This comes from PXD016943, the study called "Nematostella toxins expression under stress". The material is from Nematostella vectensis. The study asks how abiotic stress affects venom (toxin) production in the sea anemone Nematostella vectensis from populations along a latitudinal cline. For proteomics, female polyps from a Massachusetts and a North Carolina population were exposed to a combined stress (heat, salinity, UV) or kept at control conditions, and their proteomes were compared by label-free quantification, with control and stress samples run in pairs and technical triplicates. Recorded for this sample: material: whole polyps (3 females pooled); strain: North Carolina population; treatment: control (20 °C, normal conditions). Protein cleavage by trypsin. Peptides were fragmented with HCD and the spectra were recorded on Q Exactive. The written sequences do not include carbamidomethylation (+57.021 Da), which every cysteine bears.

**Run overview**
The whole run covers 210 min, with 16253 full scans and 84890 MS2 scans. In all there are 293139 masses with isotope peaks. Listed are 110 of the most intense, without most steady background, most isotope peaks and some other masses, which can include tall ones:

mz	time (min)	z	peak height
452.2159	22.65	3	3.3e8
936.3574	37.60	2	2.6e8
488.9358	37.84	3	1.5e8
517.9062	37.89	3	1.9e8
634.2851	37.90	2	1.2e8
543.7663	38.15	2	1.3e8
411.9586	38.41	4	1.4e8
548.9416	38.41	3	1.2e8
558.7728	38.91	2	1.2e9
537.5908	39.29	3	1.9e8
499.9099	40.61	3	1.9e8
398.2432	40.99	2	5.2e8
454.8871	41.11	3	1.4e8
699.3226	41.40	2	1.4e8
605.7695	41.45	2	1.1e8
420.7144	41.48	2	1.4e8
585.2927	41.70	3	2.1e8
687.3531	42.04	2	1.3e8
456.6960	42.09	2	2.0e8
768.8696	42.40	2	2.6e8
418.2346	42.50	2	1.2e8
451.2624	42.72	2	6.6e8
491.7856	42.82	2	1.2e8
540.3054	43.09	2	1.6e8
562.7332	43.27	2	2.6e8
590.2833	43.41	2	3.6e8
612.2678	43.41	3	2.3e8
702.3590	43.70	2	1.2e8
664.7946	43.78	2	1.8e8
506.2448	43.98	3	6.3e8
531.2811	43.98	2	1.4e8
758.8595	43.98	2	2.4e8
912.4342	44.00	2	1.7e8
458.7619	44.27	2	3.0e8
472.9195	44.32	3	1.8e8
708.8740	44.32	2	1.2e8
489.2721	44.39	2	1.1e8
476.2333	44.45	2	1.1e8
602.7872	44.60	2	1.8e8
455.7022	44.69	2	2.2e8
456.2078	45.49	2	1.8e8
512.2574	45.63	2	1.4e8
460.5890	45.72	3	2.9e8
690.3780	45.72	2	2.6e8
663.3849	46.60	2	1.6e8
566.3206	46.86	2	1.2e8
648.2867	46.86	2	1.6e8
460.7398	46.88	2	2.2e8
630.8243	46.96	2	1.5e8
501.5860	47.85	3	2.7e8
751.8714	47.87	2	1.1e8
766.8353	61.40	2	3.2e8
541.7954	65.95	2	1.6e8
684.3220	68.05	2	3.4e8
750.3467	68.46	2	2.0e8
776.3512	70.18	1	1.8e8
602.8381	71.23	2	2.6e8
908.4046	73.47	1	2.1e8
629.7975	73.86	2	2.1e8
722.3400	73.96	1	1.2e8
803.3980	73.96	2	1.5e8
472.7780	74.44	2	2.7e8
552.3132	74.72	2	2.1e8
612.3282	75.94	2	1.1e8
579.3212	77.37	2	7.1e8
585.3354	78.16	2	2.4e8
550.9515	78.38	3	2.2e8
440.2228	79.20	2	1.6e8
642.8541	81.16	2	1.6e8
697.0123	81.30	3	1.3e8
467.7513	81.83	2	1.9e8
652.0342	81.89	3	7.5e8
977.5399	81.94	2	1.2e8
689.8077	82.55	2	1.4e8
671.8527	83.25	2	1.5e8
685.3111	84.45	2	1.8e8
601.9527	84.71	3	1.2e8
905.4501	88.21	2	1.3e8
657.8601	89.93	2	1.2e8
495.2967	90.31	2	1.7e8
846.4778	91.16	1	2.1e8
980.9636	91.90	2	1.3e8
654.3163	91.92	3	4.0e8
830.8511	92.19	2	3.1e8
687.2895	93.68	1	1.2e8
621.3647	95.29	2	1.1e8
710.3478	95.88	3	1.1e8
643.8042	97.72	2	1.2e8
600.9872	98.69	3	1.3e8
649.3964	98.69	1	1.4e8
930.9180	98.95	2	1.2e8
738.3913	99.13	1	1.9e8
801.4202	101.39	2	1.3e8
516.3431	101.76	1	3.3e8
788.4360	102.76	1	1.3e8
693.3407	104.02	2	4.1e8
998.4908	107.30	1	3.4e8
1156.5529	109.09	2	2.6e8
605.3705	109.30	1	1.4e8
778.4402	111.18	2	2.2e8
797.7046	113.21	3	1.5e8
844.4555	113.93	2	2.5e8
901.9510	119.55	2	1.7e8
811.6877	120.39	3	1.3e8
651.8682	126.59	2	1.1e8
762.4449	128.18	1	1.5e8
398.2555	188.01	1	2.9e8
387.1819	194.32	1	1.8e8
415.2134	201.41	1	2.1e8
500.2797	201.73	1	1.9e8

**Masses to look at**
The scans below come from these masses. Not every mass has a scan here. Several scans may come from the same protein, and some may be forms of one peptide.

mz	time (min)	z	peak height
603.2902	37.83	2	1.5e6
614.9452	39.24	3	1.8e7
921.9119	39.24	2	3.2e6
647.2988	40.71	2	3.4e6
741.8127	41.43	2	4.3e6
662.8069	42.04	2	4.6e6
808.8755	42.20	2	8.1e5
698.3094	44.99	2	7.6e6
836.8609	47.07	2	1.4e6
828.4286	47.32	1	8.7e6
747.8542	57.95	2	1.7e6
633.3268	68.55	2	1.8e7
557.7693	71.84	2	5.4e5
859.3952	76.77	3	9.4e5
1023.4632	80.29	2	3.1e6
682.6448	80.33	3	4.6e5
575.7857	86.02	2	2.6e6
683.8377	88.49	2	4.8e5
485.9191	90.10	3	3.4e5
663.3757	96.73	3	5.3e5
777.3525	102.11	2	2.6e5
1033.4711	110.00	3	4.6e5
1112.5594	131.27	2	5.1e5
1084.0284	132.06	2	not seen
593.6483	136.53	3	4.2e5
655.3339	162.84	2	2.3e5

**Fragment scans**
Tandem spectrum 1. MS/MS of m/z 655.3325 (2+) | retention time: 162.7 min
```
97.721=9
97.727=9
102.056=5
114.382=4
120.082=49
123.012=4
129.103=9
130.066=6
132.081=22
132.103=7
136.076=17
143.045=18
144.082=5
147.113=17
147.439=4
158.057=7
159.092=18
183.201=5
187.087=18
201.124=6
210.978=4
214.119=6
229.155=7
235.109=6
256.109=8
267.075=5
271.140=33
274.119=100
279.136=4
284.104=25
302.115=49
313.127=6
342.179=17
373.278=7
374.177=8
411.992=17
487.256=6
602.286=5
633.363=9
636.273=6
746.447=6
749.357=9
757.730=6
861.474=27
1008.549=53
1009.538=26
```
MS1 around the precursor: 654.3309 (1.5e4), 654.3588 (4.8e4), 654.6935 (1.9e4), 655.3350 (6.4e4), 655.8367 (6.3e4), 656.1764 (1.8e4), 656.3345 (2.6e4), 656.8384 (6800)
What each peak is:
| m/z | ion |
|---|---|
| 147.113 | y1 +K |
| 373.278 | y3 +LI |
| 633.363 | y5 +ME |
| 746.447 | y6 +I |
| 861.474 | y7 +D |
| 1008.549 | y8 +F |
| 302.115 | b2 +DW |
| 129.103 | y1-H2O |
| 284.104 | b2-H2O |
| 274.119 | a2 |
| 374.177 | int(IME) |
| 487.256 | int(IMEL) |
| 102.056 | E immonium |
| 120.082 | F immonium |
| 159.092 | W immonium |
Call: DWFDIMELIK (very strong, 99%)

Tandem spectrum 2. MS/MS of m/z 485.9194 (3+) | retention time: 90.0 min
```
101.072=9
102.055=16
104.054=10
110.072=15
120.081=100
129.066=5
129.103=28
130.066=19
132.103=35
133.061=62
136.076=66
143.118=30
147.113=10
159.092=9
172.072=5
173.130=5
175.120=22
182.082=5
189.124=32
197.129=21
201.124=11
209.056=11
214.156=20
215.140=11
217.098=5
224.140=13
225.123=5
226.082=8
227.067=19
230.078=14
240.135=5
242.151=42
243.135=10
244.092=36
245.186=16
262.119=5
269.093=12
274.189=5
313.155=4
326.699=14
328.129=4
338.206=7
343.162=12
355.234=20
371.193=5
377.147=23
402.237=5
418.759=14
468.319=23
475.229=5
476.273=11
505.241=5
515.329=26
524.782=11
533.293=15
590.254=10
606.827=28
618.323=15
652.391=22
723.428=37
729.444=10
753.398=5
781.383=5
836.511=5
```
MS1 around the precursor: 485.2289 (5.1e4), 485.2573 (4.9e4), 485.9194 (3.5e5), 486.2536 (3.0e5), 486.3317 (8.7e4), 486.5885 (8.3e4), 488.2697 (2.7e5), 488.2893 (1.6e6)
What each peak is:
| m/z | ion |
|---|---|
| 175.120 | y1 +R |
| 274.189 | y2 +V |
| 515.329 | y4 +QI |
| 652.391 | y5 +H |
| 326.699 | y5++ |
| 723.428 | y6 +A |
| 836.511 | y7 +I |
| 418.759 | y7++ |
| 476.273 | y8++ +D |
| 533.293 | y9++ +N |
| 606.827 | y10++ +F |
| 244.092 | b2 +DQ |
| 524.782 | y9-NH3++ |
| 226.082 | b2-H2O |
| 227.067 | b2-NH3 |
| 343.162 | int(NDI) |
| 377.147 | int(FND) |
| 101.072 | Q immonium |
| 110.072 | H immonium |
| 120.081 | F immonium |
Call: DQFNDIAHQIVR (very strong, 99%)

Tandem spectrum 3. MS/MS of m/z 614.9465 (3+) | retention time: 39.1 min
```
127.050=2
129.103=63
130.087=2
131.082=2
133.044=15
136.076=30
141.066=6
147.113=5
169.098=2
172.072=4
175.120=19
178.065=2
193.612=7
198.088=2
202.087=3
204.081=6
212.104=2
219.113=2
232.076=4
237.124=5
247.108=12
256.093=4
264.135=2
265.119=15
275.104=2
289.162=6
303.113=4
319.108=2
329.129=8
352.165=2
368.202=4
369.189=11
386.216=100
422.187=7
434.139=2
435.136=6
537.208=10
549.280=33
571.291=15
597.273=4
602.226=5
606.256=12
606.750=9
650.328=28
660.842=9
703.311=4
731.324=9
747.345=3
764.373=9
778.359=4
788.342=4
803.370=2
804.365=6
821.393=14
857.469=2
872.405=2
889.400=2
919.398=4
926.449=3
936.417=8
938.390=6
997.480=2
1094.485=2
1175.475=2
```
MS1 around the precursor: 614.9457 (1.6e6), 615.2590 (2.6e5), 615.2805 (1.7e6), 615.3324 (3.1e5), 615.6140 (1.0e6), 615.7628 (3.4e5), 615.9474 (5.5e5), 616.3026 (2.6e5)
What each peak is:
| m/z | ion |
|---|---|
| 175.120 | y1 +R |
| 289.162 | y2 +N |
| 386.216 | y3 +P |
| 193.612 | y3++ |
| 549.280 | y4 +Y |
| 650.328 | y5 +T |
| 764.373 | y6 +N |
| 821.393 | y7 +G |
| 936.417 | y8 +D |
| 1094.485 | y10 +GT |
| 368.202 | y3-H2O |
| 369.189 | y3-NH3 |
| 747.345 | y6-NH3 |
| 804.365 | y7-NH3 |
| 919.398 | y8-NH3 |
| 275.104 | b2-H2O |
| 571.291 | b5-H2O |
| 731.324 | b6-H2O |
| 788.342 | b7-H2O |
| 1175.475 | b11-H2O |
| 265.119 | a2 |
| 169.098 | int(PA) |
| 172.072 | int(GN) |
| 204.081 | int(AC-CO) |
| 212.104 | int(PN) |
| 232.076 | int(AC) |
| 319.108 | int(CGT) |
| 329.129 | int(PAC) |
| 602.226 | int(PACGTD) |
| 133.044 | C(cam) immonium |
| 136.076 | Y immonium |
Call: EYKPACGTDGNTYPNR (very strong, 99%)

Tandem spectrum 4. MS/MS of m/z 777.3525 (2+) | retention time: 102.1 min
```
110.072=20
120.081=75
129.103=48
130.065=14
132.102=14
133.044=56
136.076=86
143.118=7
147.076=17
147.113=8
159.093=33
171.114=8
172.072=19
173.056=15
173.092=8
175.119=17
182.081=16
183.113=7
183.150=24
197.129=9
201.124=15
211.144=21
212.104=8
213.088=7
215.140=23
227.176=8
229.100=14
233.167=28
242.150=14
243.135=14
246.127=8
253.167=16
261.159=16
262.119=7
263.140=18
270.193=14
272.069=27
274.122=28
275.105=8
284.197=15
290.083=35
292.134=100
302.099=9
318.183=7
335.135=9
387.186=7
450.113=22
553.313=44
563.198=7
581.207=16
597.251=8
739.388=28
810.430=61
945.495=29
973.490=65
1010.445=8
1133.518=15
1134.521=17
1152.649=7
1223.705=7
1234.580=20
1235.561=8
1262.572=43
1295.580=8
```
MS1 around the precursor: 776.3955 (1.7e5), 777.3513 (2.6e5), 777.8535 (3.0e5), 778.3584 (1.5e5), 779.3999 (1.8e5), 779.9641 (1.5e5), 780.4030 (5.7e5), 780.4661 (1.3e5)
What each peak is:
| m/z | ion |
|---|---|
| 132.102 | y1 +L |
| 292.134 | y2 +C |
| 581.207 | y4 +CE |
| 270.193 | b2 +LR |
| 553.313 | b5 +APD |
| 739.388 | b6 +W |
| 810.430 | b7 +A |
| 973.490 | b8 +Y |
| 1133.518 | b9 +C |
| 1262.572 | b10 +E |
| 274.122 | y2-H2O |
| 563.198 | y4-H2O |
| 253.167 | b2-NH3 |
| 945.495 | a8 |
| 450.113 | int(CEC) |
| 133.044 | C(cam) immonium |
| 136.076 | Y immonium |
| 159.093 | W immonium |
| 1134.521 | b9 iso1 |
Call: LRAPDWAYCECL (very strong, 99%)

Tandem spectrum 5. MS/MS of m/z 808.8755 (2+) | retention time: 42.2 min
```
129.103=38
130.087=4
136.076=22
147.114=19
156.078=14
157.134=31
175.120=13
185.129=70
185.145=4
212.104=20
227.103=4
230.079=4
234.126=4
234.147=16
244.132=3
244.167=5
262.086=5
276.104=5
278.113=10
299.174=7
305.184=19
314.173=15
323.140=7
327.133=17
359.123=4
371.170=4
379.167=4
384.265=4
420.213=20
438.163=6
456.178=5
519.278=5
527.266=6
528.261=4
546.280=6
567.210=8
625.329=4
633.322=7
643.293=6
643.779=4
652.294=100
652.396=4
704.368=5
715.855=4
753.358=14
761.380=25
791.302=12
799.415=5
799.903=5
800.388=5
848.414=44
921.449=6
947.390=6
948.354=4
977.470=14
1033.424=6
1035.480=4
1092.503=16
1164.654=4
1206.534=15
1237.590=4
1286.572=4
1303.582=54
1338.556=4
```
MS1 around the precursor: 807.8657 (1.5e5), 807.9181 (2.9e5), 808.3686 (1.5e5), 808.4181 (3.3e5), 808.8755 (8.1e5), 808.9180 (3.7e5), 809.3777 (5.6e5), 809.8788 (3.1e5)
What each peak is:
| m/z | ion |
|---|---|
| 147.114 | y1 +K |
| 234.147 | y2 +S |
| 305.184 | y3 +A |
| 420.213 | y4 +D |
| 519.278 | y5 +V |
| 633.322 | y6 +N |
| 704.368 | y7 +A |
| 761.380 | y8 +G |
| 848.414 | y9 +S |
| 977.470 | y10 +E |
| 1092.503 | y11 +D |
| 1206.534 | y12 +N |
| 1303.582 | y13 +P |
| 652.294 | y13++ |
| 185.129 | b2 +LA |
| 314.173 | b3 +E |
| 129.103 | y1-H2O |
| 130.087 | y1-NH3 |
| 1286.572 | y13-NH3 |
| 643.293 | y13-H2O++ |
| 643.779 | y13-NH3++ |
| 157.134 | a2 |
| 212.104 | int(PN) |
| 227.103 | int(EP) |
| 230.079 | int(ND) |
| 327.133 | int(PND) |
| 359.123 | int(NDE) |
| 456.178 | int(EPND) |
Call: LAEPNDESGANVDASK (very strong, 99%)

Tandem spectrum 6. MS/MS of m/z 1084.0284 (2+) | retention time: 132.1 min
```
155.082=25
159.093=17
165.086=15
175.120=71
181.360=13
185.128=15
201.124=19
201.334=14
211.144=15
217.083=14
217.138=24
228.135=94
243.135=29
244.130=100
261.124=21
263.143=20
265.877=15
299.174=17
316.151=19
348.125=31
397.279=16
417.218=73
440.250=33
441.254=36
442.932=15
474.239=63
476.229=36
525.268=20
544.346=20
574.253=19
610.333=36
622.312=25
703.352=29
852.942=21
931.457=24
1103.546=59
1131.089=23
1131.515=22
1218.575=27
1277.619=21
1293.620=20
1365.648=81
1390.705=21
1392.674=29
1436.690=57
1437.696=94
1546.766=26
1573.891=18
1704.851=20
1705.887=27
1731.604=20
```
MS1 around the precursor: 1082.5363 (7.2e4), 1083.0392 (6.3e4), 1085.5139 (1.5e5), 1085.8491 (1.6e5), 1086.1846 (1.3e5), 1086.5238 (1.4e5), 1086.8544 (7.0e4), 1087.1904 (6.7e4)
What each peak is:
| m/z | ion |
|---|---|
| 175.120 | y1 +R |
| 476.229 | y3 +WD |
| 703.352 | y5 +NI |
| 931.457 | y7 +DI |
| 1103.546 | y9 +AT |
| 1218.575 | y10 +D |
| 1365.648 | y11 +F |
| 1436.690 | y12 +A |
| 228.135 | b2 +LN |
| 525.268 | b5-NH3 |
| 159.093 | W immonium |
| 1437.696 | y12 iso1 |
Call: LNLNSGMAFDATDINIWDR via the M+1 peak (strong, 95%)

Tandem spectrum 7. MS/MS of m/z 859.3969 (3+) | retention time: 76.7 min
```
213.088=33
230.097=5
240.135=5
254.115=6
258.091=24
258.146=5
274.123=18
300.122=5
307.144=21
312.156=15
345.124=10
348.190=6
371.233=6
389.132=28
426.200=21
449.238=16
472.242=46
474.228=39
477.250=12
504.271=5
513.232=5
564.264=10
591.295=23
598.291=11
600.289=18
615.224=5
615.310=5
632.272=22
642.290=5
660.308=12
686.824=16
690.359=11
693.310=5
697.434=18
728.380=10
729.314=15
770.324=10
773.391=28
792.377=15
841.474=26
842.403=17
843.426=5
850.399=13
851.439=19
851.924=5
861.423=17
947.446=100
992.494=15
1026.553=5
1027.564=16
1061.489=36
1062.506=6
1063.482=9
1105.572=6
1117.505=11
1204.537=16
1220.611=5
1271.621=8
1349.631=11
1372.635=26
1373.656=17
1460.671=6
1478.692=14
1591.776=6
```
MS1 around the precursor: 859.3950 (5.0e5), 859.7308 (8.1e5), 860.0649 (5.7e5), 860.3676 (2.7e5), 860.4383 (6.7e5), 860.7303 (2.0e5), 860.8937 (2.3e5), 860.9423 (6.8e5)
What each peak is:
| m/z | ion |
|---|---|
| 307.144 | y2 +CK |
| 477.250 | y4 +GI |
| 591.295 | y5 +N |
| 690.359 | y6 +V |
| 850.399 | y7 +C |
| 947.446 | y8 +P |
| 474.228 | y8++ |
| 1061.489 | y9 +N |
| 1372.635 | y12 +PDV |
| 686.824 | y12++ |
| 274.123 | b2 +LC |
| 660.308 | b5 +EKE |
| 773.391 | b6 +I |
| 1117.505 | b9 +SPC |
| 1204.537 | b10 +S |
| 642.290 | b5-H2O |
| 842.403 | b7-H2O |
| 213.088 | int(PD) |
| 230.097 | int(PC-CO) |
| 240.135 | int(EK-H2O) |
| 258.091 | int(PC) |
| 258.146 | int(EK) |
| 300.122 | int(SPD) |
| 312.156 | int(PDV) |
| 345.124 | int(SPC) |
| 371.233 | int(KEI) |
| 426.200 | int(PDVN) |
Call: LCEKEISPCSPDVNPCVNGICK (very strong, 99%)

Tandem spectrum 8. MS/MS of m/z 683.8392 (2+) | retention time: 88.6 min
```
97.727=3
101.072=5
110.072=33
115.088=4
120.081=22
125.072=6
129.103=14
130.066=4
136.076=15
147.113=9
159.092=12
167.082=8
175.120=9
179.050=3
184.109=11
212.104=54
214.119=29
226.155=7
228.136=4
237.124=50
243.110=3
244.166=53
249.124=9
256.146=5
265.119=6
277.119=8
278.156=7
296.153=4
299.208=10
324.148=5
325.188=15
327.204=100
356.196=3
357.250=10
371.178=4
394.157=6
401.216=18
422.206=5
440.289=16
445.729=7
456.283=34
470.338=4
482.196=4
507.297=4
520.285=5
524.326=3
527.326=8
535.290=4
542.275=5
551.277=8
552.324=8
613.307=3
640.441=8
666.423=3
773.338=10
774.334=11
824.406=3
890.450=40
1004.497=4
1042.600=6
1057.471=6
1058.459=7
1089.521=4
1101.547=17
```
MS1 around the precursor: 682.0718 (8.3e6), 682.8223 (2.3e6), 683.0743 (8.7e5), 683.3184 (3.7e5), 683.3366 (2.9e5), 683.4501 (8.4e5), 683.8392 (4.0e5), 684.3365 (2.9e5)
What each peak is:
| m/z | ion |
|---|---|
| 147.113 | y1 +K |
| 278.156 | y2 +M |
| 520.285 | y4 +LE |
| 890.450 | y7 +PCI |
| 445.729 | y7++ |
| 1004.497 | y8 +N |
| 1101.547 | y9 +P |
| 551.277 | y9++ |
| 265.119 | b2 +TY |
| 129.103 | y1-H2O |
| 542.275 | y9-H2O++ |
| 237.124 | a2 |
| 371.178 | int(PCI) |
| 613.307 | int(PCILE) |
| 136.076 | Y immonium |
Call: TYPNPCILEMK via the M+1 peak (very strong, 99%)

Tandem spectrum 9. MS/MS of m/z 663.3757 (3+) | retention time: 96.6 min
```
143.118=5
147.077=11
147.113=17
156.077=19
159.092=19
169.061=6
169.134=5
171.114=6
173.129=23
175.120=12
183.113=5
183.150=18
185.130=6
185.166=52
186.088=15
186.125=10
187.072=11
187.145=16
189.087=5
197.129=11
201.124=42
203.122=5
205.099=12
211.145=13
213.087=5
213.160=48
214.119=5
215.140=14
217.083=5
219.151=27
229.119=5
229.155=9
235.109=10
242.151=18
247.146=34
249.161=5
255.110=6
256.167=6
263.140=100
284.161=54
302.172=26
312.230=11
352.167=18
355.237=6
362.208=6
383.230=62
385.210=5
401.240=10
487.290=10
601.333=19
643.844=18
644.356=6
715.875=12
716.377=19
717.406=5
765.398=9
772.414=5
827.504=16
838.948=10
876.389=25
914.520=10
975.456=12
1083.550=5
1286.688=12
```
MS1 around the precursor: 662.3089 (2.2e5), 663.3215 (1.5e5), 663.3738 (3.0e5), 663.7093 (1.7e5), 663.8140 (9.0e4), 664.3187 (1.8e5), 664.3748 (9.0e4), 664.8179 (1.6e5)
What each peak is:
| m/z | ion |
|---|---|
| 147.113 | y1 +K |
| 1286.688 | y11 |
| 643.844 | y11++ |
| 715.875 | y13++ +GS |
| 838.948 | y15++ +FV |
| 213.160 | b2 +IV |
| 312.230 | b3 +V |
| 229.155 | y2-NH3 |
| 185.166 | a2 |
| 716.377 | y13++ iso1 |
Call: IVVFVGSPIESDEKEIVK (strong, 90%)

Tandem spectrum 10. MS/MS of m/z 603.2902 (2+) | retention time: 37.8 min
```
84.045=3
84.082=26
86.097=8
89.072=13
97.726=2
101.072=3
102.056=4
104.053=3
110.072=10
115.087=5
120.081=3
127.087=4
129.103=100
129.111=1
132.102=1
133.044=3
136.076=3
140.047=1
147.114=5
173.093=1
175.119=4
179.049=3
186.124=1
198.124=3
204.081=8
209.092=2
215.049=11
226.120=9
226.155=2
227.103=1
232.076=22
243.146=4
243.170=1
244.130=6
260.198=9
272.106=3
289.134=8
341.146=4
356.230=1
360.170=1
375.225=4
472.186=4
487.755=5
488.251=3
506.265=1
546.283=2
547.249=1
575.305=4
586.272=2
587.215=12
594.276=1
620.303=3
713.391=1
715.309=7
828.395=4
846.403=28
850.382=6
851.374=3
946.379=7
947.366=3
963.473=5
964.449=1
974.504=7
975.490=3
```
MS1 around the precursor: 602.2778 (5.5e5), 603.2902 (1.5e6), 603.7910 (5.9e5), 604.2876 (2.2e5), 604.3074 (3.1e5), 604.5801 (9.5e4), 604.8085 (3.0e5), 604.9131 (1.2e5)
What each peak is:
| m/z | ion |
|---|---|
| 132.102 | y1 +L |
| 260.198 | y2 +K |
| 375.225 | y3 +D |
| 506.265 | y4 +M |
| 620.303 | y5 +N |
| 846.403 | y7 +PE |
| 974.504 | y8 +K |
| 487.755 | y8++ |
| 232.076 | b2 +AC |
| 360.170 | b3 +K |
| 586.272 | b5 +PE |
| 946.379 | b8 +NMD |
| 243.170 | y2-NH3 |
| 488.251 | y4-H2O |
| 828.395 | y7-H2O |
| 204.081 | a2 |
| 594.276 | precursor-H2O++ |
| 341.146 | int(PEN) |
| 472.186 | int(PENM) |
| 587.215 | int(PENMD) |
| 715.309 | int(PENMDK) |
| 84.045 | E-H2O immonium |
| 84.082 | K-NH3 immonium |
| 86.097 | L/I immonium |
| 102.056 | E immonium |
| 104.053 | M immonium |
| 133.044 | C(cam) immonium |
Call: ACKPENMDKL (very strong, 99%)

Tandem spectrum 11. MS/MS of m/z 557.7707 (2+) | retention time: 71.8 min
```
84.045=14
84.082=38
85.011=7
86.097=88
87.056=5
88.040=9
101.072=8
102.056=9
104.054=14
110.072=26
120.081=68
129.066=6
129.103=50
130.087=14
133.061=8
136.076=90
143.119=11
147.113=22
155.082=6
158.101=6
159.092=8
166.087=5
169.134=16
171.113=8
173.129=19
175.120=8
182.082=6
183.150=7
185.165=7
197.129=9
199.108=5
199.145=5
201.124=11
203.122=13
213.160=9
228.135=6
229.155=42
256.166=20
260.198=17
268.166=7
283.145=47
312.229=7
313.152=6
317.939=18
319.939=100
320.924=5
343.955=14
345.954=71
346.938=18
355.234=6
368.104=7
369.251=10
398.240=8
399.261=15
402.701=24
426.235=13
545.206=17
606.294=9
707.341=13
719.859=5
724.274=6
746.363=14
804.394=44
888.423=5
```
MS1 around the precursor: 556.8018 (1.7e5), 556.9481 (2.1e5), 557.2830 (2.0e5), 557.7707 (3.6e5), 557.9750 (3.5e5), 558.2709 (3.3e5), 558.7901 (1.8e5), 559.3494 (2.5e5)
What each peak is:
| m/z | ion |
|---|---|
| 147.113 | y1 +K |
| 260.198 | y2 +L |
| 606.294 | y5 +ACD |
| 707.341 | y6 +T |
| 804.394 | y7 +P |
| 402.701 | y7++ |
| 129.103 | y1-H2O |
| 130.087 | y1-NH3 |
| 283.145 | a2 |
| 545.206 | int(PTACD) |
| 84.082 | K-NH3 immonium |
| 86.097 | L/I immonium |
| 88.040 | D immonium |
| 120.081 | F immonium |
| 136.076 | Y immonium |
Call: YFPTACDLK (very strong, 99%)

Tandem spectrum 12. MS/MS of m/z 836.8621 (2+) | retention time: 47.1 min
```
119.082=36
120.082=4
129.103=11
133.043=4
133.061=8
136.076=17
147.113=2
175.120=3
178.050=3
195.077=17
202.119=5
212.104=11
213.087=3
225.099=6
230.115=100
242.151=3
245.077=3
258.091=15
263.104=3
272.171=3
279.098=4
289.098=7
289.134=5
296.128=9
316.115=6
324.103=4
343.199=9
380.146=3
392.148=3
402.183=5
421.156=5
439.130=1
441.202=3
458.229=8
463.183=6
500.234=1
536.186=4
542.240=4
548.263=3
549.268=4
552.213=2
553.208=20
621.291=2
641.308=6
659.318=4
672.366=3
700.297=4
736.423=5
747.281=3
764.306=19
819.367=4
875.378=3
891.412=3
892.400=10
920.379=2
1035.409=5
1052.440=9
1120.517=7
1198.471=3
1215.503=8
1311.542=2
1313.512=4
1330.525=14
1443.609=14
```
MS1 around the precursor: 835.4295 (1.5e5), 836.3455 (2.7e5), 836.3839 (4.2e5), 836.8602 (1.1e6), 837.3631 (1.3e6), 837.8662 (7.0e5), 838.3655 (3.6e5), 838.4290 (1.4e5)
What each peak is:
| m/z | ion |
|---|---|
| 133.061 | y1 +N |
| 296.128 | y2 +Y |
| 553.208 | y4 +PC |
| 764.306 | y6 +PN |
| 892.400 | y7 +K |
| 1052.440 | y8 +C |
| 1215.503 | y9 +Y |
| 1330.525 | y10 +D |
| 1443.609 | y11 +I |
| 230.115 | b2 +TQ |
| 343.199 | b3 +I |
| 458.229 | b4 +D |
| 621.291 | b5 +Y |
| 1120.517 | b9 |
| 279.098 | y2-NH3 |
| 439.130 | y3-NH3 |
| 536.186 | y4-NH3 |
| 747.281 | y6-NH3 |
| 875.378 | y7-NH3 |
| 1035.409 | y8-NH3 |
| 1198.471 | y9-NH3 |
| 1313.512 | y10-NH3 |
| 212.104 | b2-H2O |
| 213.087 | b2-NH3 |
| 441.202 | b4-NH3 |
| 891.412 | b7-H2O |
| 202.119 | a2 |
| 242.151 | int(QI) |
| 258.091 | int(PC) |
| 289.134 | int(CK) |
| 324.103 | int(YC) |
| 421.156 | int(PCY) |
| 500.234 | int(CKPN) |
| 552.213 | int(IDYC) |
| 133.043 | C(cam) immonium |
| 136.076 | Y immonium |
Call: TQIDYCKPNPCYN (very strong, 99%)

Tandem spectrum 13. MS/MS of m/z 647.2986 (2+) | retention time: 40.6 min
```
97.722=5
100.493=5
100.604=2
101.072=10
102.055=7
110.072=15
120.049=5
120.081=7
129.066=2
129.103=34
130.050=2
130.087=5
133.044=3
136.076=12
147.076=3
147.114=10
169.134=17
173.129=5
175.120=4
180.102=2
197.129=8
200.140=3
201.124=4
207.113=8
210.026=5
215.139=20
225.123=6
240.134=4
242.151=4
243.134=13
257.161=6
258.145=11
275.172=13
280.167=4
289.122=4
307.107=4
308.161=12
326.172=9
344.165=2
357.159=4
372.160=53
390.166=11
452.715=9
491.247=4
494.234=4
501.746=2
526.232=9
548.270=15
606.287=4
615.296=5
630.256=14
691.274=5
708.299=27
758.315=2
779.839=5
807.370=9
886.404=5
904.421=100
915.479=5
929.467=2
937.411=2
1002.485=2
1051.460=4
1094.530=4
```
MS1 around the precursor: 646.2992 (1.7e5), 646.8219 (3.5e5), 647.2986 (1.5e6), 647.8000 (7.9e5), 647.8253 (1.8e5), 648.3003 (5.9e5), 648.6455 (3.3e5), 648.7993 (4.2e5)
What each peak is:
| m/z | ion |
|---|---|
| 147.114 | y1 +K |
| 275.172 | y2 +Q |
| 491.247 | y4 +TD |
| 548.270 | y5 +G |
| 708.299 | y6 +C |
| 807.370 | y7 +V |
| 904.421 | y8 +P |
| 452.715 | y8++ |
| 1051.460 | y9 +M[+15.9949] |
| 526.232 | y9++ |
| 243.134 | b2 +EL |
| 390.166 | b3 +M[+15.9949] |
| 129.103 | y1-H2O |
| 130.087 | y1-NH3 |
| 257.161 | y2-H2O |
| 258.145 | y2-NH3 |
| 691.274 | y6-NH3 |
| 886.404 | y8-H2O |
| 494.234 | y9-CH4SO++ |
| 225.123 | b2-H2O |
| 326.172 | b3-CH4SO |
| 372.160 | b3-H2O |
| 102.055 | a1 |
| 215.139 | a2 |
| 615.296 | precursor-CH4SO++ |
| 169.134 | int(PV-CO) |
| 197.129 | int(PV) |
| 344.165 | int(M[+15.9949]PV) |
| 357.159 | int(PVC) |
| 630.256 | int(PVCGTD) |
| 101.072 | Q immonium |
| 133.044 | C(cam) immonium |
Call: ELM[+15.9949]PVCGTDQK (very strong, 99%)

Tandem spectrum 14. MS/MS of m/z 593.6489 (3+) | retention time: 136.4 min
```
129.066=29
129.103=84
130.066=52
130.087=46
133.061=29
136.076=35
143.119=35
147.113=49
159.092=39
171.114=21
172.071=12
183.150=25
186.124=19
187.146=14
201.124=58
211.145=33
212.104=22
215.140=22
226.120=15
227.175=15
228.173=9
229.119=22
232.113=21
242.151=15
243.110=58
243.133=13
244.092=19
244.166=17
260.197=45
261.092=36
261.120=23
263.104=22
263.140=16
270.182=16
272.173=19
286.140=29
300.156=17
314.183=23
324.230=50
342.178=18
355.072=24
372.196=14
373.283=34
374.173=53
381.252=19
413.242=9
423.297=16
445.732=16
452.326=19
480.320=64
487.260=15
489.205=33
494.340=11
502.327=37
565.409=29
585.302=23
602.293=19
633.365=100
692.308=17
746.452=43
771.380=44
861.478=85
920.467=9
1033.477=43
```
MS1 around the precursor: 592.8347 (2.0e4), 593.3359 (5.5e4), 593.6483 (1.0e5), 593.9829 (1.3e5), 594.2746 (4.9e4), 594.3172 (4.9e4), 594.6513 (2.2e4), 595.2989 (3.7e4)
Relative to scan 1, the neutral mass is about 469.27 Da heavier. Recurring here: scan 1's y1, y3, y5, y6 and y7. Moved by the same mass: scan 1's b2 to 771.380 (b7 here).
What each peak is:
| m/z | ion |
|---|---|
| 147.113 | y1 +K |
| 260.197 | y2 +I |
| 373.283 | y3 +L |
| 187.146 | y3++ |
| 502.327 | y4 +E |
| 633.365 | y5 +M |
| 746.452 | y6 +I |
| 861.478 | y7 +D |
| 129.066 | b2 +AG |
| 243.110 | b3 +N |
| 342.178 | b4 +V |
| 585.302 | b6 +KD |
| 771.380 | b7 +W |
| 1033.477 | b9 +FD |
| 129.103 | y1-H2O |
| 130.087 | y1-NH3 |
| 314.183 | a4 |
| 374.173 | int(IME) |
| 487.260 | int(IMEL) |
| 489.205 | int(DIME) |
| 159.092 | W immonium |
Call: AGNVKDWFDIMELIK (very strong, 99%)

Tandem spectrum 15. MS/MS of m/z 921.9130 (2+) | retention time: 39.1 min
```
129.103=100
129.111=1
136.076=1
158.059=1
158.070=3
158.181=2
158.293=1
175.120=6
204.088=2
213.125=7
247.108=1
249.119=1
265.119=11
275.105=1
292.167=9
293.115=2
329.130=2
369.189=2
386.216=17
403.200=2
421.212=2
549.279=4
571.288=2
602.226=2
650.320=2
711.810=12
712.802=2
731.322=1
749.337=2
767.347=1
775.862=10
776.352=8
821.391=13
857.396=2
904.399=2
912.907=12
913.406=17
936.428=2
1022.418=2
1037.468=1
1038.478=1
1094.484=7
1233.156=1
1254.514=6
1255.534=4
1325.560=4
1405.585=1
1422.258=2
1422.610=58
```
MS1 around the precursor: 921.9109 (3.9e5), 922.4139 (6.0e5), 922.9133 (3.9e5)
The same neutral mass as scan 3, at another charge and at about the same time. Recurring here: scan 3's y1, y3, y4, y5, y7, y8 and y10.
What each peak is:
| m/z | ion |
|---|---|
| 175.120 | y1 +R |
| 386.216 | y3 +PN |
| 549.279 | y4 +Y |
| 650.320 | y5 +T |
| 821.391 | y7 +GN |
| 936.428 | y8 +D |
| 1037.468 | y9 +T |
| 1094.484 | y10 +G |
| 1254.514 | y11 +C |
| 1325.560 | y12 +A |
| 1422.610 | y13 +P |
| 711.810 | y13++ |
| 775.862 | y14++ +K |
| 857.396 | y15++ +Y |
| 293.115 | b2 +EY |
| 421.212 | b3 +K |
| 749.337 | b6 +PAC |
| 1022.418 | b9 +GTD |
| 369.189 | y3-NH3 |
| 1405.585 | y13-NH3 |
| 767.347 | y14-NH3++ |
| 275.105 | b2-H2O |
| 403.200 | b3-H2O |
| 571.288 | b5-H2O |
| 731.322 | b6-H2O |
| 265.119 | a2 |
| 912.907 | precursor-H2O++ |
| 913.406 | precursor-NH3++ |
| 292.167 | int(YK) |
| 329.130 | int(PAC) |
| 602.226 | int(PACGTD) |
| 136.076 | Y immonium |
| 1038.478 | y9 iso1 |
Call: EYKPACGTDGNTYPNR (very strong, 99%)

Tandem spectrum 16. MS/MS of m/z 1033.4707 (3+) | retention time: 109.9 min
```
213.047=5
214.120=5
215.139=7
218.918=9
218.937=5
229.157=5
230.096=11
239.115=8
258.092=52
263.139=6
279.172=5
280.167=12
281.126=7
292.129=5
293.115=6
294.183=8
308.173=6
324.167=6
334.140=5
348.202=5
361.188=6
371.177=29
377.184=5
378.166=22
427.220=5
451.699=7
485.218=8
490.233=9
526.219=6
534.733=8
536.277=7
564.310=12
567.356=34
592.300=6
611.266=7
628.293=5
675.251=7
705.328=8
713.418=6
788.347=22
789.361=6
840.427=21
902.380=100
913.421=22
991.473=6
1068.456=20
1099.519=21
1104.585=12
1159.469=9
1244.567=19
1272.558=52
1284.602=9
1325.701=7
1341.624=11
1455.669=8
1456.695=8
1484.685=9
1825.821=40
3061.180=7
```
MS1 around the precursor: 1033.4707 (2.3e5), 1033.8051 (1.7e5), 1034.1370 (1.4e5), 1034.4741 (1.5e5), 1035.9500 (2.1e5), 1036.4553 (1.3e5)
What each peak is:
| m/z | ion |
|---|---|
| 294.183 | y2 +FK |
| 564.310 | y5 +NGV |
| 840.427 | y7 +EF |
| 1099.519 | y9 +CV |
| 1284.602 | y11 +GQ |
| 1341.624 | y12 +G |
| 1455.669 | y13 +N |
| 1825.821 | y16 +PCL |
| 913.421 | y16++ |
| 675.251 | b5 |
| 788.347 | b6 +L |
| 902.380 | b7 +N |
| 451.699 | b7++ |
| 1159.469 | b9 +PC |
| 1272.558 | b10 +I |
| 230.096 | int(PC-CO) |
| 258.092 | int(PC) |
| 371.177 | int(PCI) |
| 485.218 | int(LNPC) |
| 490.233 | int(VEFN) |
Call: RCENDLNPCIPCLNGGQCVEFNGVFK via the M+1 peak (strong, 90%)

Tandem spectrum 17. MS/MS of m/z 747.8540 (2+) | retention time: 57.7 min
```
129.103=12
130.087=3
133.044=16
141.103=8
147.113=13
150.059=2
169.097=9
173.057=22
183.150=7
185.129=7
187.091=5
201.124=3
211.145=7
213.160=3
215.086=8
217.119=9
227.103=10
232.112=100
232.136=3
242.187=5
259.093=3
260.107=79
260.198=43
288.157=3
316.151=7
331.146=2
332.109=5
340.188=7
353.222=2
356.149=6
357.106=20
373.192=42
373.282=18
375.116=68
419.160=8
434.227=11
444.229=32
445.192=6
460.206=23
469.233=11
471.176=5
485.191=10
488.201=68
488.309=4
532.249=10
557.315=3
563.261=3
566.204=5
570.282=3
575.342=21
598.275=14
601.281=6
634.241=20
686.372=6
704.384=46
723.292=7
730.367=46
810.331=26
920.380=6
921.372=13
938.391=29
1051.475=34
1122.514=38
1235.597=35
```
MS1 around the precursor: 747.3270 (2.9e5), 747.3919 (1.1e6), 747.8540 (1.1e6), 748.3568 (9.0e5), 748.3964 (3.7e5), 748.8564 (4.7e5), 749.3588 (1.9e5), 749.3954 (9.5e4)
What each peak is:
| m/z | ion |
|---|---|
| 147.113 | y1 +K |
| 434.227 | y4 +TGE |
| 810.331 | y7 +SCE |
| 938.391 | y8 +Q |
| 1051.475 | y9 +I |
| 1122.514 | y10 +A |
| 1235.597 | y11 +L |
| 260.107 | b2 +CV |
| 373.192 | b3 +L |
| 444.229 | b4 +A |
| 557.315 | b5 +I |
| 129.103 | y1-H2O |
| 130.087 | y1-NH3 |
| 316.151 | y3-NH3 |
| 920.380 | y8-H2O |
| 921.372 | y8-NH3 |
| 133.044 | a1 |
| 232.112 | a2 |
| 185.129 | int(LA) |
| 213.160 | int(VL) |
Call: CVLAIQSCETGEK (very strong, 99%)

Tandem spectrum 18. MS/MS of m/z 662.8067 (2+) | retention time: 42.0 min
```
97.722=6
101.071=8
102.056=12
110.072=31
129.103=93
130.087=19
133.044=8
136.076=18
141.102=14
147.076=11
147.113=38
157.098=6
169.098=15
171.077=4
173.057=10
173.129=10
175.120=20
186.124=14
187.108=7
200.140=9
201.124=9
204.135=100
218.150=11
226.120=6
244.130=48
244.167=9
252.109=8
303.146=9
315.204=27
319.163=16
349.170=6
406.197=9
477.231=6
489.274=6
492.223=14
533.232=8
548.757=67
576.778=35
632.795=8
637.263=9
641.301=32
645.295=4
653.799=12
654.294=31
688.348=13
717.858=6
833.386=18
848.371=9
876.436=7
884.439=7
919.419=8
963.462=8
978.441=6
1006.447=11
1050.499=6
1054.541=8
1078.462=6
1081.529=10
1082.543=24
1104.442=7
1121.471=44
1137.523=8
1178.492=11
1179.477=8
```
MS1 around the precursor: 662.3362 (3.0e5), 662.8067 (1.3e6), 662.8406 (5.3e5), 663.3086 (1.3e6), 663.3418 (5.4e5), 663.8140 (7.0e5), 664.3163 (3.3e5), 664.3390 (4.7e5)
What each peak is:
| m/z | ion |
|---|---|
| 147.113 | y1 +K |
| 204.135 | y2 +G |
| 319.163 | y3 +D |
| 477.231 | y5 +GT |
| 637.263 | y6 +C |
| 833.386 | y8 +PV |
| 576.778 | y10++ +YR |
| 173.057 | b1 +[+43.0058]-E |
| 492.223 | b3 +YR |
| 688.348 | b5 +PV |
| 848.371 | b6 +C |
| 1006.447 | b8 +GT |
| 1121.471 | b9 +D |
| 1178.492 | b10 +G |
| 129.103 | y1-H2O |
| 130.087 | y1-NH3 |
| 186.124 | y2-H2O |
| 187.108 | y2-NH3 |
| 1104.442 | b9-NH3 |
| 653.799 | precursor-H2O++ |
| 654.294 | precursor-NH3++ |
| 102.056 | E immonium |
| 133.044 | C(cam) immonium |
| 136.076 | Y immonium |
Call: [+43.0058]-EYRPVCGTDGK (strong, 90%)

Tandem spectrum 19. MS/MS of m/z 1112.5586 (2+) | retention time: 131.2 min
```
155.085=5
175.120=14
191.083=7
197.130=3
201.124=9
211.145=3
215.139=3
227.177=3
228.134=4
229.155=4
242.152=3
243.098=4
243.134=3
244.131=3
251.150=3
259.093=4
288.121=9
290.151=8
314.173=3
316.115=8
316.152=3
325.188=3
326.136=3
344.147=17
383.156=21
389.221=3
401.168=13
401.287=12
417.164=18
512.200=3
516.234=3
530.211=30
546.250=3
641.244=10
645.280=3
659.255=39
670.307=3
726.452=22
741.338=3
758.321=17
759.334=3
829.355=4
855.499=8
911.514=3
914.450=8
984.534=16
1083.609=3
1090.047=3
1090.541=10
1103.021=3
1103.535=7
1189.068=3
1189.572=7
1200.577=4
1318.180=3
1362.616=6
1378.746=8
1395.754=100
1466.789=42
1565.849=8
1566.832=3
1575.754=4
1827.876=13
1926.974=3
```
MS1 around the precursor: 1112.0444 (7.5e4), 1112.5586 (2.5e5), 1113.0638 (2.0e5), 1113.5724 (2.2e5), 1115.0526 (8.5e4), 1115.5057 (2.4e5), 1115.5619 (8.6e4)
What each peak is:
| m/z | ion |
|---|---|
| 175.120 | y1 +R |
| 401.287 | y3 +LI |
| 726.452 | y6 +PLD |
| 855.499 | y7 +E |
| 984.534 | y8 +E |
| 1083.609 | y9 +V |
| 1395.754 | y12 +PNT |
| 1466.789 | y13 +A |
| 1565.849 | y14 +V |
| 243.098 | b2 +[+42.0106]-AE |
| 344.147 | b3 +T |
| 401.168 | b4 +G |
| 530.211 | b5 +E |
| 659.255 | b6 +E |
| 758.321 | b7 +V |
| 829.355 | b8 +A |
| 326.136 | b3-H2O |
| 383.156 | b4-H2O |
| 512.200 | b5-H2O |
| 641.244 | b6-H2O |
| 316.152 | a3 |
| 201.124 | int(TV) |
| 211.145 | int(PL) |
| 227.177 | int(LI) |
| 259.093 | int(EE) |
| 288.121 | int(ETG) |
| 316.115 | int(GEE) |
| 417.164 | int(ETGE) |
| 670.307 | int(PNTVEE) |
Call: [+42.0106]-AETGEEVAPNTVEEPLDLIR (very strong, 99%)

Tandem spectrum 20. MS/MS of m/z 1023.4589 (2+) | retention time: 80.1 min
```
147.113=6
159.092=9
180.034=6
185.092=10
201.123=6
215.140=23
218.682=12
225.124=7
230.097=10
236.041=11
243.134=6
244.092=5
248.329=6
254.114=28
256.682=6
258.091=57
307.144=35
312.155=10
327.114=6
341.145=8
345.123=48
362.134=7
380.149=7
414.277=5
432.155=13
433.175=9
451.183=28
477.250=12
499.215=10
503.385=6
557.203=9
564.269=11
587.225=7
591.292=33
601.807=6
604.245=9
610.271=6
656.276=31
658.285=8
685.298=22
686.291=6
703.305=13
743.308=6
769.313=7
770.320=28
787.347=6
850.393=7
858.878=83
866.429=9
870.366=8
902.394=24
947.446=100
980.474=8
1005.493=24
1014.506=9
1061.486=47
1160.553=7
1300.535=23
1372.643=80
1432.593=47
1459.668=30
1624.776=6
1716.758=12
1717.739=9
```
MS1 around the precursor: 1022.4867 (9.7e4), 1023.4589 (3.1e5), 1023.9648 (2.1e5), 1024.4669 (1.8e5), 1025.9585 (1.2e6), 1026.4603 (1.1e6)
Against scan 7, this peptide measures about 530.27 Da lighter. The peaks in common include scan 7's y2, y4, y5, y7, y8, y9 and y12.
What each peak is:
| m/z | ion |
|---|---|
| 147.113 | y1 +K |
| 307.144 | y2 +C |
| 477.250 | y4 +GI |
| 591.292 | y5 +N |
| 850.393 | y7 +CV |
| 947.446 | y8 +P |
| 1061.486 | y9 +N |
| 1160.553 | y10 +V |
| 1372.643 | y12 +PD |
| 1459.668 | y13 +S |
| 1716.758 | y15 +PC |
| 858.878 | y15++ |
| 902.394 | y16++ +S |
| 243.134 | b2 +EI |
| 225.124 | b2-H2O |
| 312.155 | b3-H2O |
| 656.276 | b6-H2O |
| 215.140 | a2 |
| 185.092 | int(SP) |
| 201.123 | int(IS) |
| 230.097 | int(PC-CO) |
| 258.091 | int(PC) |
| 327.114 | int(SPC-H2O) |
| 345.123 | int(SPC) |
| 432.155 | int(SPCS) |
| 557.203 | int(PCSPD) |
Call: EISPCSPDVNPCVNGICK (strong, 90%)

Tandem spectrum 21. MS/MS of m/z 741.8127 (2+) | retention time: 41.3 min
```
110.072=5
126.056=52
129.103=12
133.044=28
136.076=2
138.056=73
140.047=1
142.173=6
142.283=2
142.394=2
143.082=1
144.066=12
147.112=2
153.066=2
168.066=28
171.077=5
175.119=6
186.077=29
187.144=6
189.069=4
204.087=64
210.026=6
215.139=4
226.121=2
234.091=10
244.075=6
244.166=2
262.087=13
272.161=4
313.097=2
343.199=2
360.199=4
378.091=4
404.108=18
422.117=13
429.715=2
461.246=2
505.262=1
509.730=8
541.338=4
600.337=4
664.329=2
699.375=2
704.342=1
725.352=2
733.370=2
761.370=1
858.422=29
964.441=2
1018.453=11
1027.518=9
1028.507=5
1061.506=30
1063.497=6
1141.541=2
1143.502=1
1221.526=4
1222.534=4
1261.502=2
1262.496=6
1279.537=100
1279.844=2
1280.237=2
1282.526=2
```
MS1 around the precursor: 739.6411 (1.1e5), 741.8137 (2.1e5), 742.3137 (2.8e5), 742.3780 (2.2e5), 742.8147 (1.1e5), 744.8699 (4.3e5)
What each peak is:
| m/z | ion |
|---|---|
| 175.119 | y1 +R |
| 360.199 | y3 +GQ |
| 461.246 | y4 +T |
| 704.342 | y6 +GW |
| 761.370 | y7 +G |
| 858.422 | y8 +P |
| 429.715 | y8++ |
| 1018.453 | y9 +C |
| 509.730 | y9++ |
| 262.087 | b2 +CT |
| 422.117 | b3 +C |
| 244.075 | b2-H2O |
| 404.108 | b3-H2O |
| 133.044 | a1 |
| 234.091 | a2 |
| 138.056 | ox HexNAc fragment |
| 144.066 | ox HexNAc fragment |
| 168.066 | ox HexNAc-2H2O |
| 186.077 | ox HexNAc-H2O |
| 204.087 | ox HexNAc |
| 1279.537 | Y0 |
Call: CTCPGGWTGQR, carrying O-linked sugar of composition HexNAc1 (+203.079 Da) at an undetermined site (strong, 90%)

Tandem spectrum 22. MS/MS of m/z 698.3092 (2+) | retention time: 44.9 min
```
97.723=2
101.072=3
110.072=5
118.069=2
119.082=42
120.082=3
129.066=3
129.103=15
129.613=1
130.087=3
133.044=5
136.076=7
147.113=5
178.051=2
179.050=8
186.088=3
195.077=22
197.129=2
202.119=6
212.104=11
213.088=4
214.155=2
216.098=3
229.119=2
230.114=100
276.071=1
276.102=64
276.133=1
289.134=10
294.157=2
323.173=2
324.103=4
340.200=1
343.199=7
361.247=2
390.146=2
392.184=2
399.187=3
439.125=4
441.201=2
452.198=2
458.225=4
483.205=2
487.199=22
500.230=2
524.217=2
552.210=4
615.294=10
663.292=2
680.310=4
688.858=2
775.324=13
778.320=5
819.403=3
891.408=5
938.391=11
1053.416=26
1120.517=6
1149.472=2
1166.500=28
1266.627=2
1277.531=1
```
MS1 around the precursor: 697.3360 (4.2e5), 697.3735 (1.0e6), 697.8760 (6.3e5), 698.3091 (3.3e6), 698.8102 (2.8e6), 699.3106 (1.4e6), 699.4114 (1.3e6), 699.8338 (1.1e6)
Against scan 12, the neutral mass is about 277.11 Da lighter. Shared peaks include scan 12's b2, b3, b4 and b9. Shifted by that mass: scan 12's y4 to 276.102 (y2 here), y6 to 487.199 (y4 here), y7 to 615.294 (y5 here), y8 to 775.324 (y6 here), y9 to 938.391 (y7 here).
What each peak is:
| m/z | ion |
|---|---|
| 179.050 | y1 +C |
| 276.102 | y2 +P |
| 390.146 | y3 +N |
| 487.199 | y4 +P |
| 615.294 | y5 +K |
| 775.324 | y6 +C |
| 938.391 | y7 +Y |
| 1053.416 | y8 +D |
| 1166.500 | y9 +I |
| 230.114 | b2 +TQ |
| 343.199 | b3 +I |
| 458.225 | b4 +D |
| 1120.517 | b9 |
| 1149.472 | y9-NH3 |
| 1277.531 | y10-NH3 |
| 212.104 | b2-H2O |
| 213.088 | b2-NH3 |
| 441.201 | b4-NH3 |
| 891.408 | b7-H2O |
| 202.119 | a2 |
| 229.119 | int(ID) |
| 289.134 | int(CK) |
| 324.103 | int(YC) |
| 340.200 | int(KPN) |
| 392.184 | int(IDY) |
| 452.198 | int(YCK) |
| 500.230 | int(CKPN) |
| 552.210 | int(IDYC) |
| 101.072 | Q immonium |
| 133.044 | C(cam) immonium |
| 136.076 | Y immonium |
Call: TQIDYCKPNPC (very strong, 99%)

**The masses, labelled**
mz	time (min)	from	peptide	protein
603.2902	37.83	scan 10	ACKPENMDKL	Kazal-like domain-containing protein (A7SCV8)
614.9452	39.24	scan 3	EYKPACGTDGNTYPNR	Kazal-like domain-containing protein (A7SCV8)
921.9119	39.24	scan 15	EYKPACGTDGNTYPNR	Kazal-like domain-containing protein (A7SCV8)
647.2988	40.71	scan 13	ELM[+15.9949]PVCGTDQK	Kazal-like domain-containing protein (A7SCV8)
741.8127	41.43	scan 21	CTCPGGWTGQR with O-linked sugar of composition HexNAc1 (+203.079 Da) (unlocalised)	EGF-like domain-containing protein (A7SX74)
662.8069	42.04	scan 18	[+43.0058]-EYRPVCGTDGK	Kazal-like domain-containing protein (A7SCV8)
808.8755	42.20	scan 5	LAEPNDESGANVDASK	Ubiquitin-conjugating enzyme E2 G2 (A7RHV4)
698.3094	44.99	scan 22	TQIDYCKPNPC	EGF-like domain-containing protein (A7SX74)
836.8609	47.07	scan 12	TQIDYCKPNPCYN	EGF-like domain-containing protein (A7SX74)
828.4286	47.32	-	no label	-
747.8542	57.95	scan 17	CVLAIQSCETGEK	Kazal-like domain-containing protein (A7SCV8)
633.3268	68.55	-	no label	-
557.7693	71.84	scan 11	YFPTACDLK	MACPF domain-containing protein (A7RF41)
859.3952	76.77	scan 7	LCEKEISPCSPDVNPCVNGICK	EGF-like domain-containing protein (A7SX74)
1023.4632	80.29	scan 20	EISPCSPDVNPCVNGICK	EGF-like domain-containing protein (A7SX74)
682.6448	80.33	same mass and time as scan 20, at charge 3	EISPCSPDVNPCVNGICK	EGF-like domain-containing protein (A7SX74)
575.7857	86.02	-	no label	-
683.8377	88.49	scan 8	TYPNPCILEMK via the M+1 peak	Kazal-like domain-containing protein (A7SCV8)
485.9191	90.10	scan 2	DQFNDIAHQIVR	Ubiquitin-conjugating enzyme E2 G2 (A7RHV4)
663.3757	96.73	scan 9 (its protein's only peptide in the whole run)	IVVFVGSPIESDEKEIVK	26S proteasome non-ATPase regulatory subunit 4 (A7SYY2) (rests on one peptide)
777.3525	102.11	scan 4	LRAPDWAYCECL	EGF-like domain-containing protein (A7SX74)
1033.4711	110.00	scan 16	RCENDLNPCIPCLNGGQCVEFNGVFK via the M+1 peak	EGF-like domain-containing protein (A7SX74)
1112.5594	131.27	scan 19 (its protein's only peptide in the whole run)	[+42.0106]-AETGEEVAPNTVEEPLDLIR	LSM3 (rests on one peptide)
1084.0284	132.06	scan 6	LNLNSGMAFDATDINIWDR via the M+1 peak	MACPF domain-containing protein (A7RF41)
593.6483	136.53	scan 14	AGNVKDWFDIMELIK	MACPF domain-containing protein (A7RF41)
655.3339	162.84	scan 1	DWFDIMELIK	MACPF domain-containing protein (A7RF41)

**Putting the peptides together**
- Scans 1, 6, 11 and 14: 4 peptides of MACPF domain-containing protein (NEMVEDRAFT_v1g196263, A7RF41). These scans cover residues 655-663, 1036-1054 and 1072-1086 of its 1175 residues.
- Scans 2 and 5: 2 peptides of Ubiquitin-conjugating enzyme E2 G2 (NEMVEDRAFT_v1g178088, A7RHV4). These scans cover residues 127-142 and 149-160 of its 165 residues.
- Scans 3, 8, 10, 13, 15, 17 and 18: 6 peptides of Kazal-like domain-containing protein (NEMVEDRAFT_v1g113651, A7SCV8). These scans cover residues 16-26, 122-150 and 173-204 of its 244 residues.
- Scans 4, 7, 12, 16, 20, 21 and 22: 7 peptides of EGF-like domain-containing protein (NEMVEDRAFT_v1g136382, A7SX74). These scans cover residues 33-45, 72-93, 101-111, 151-176 and 261-272 of its 283 residues.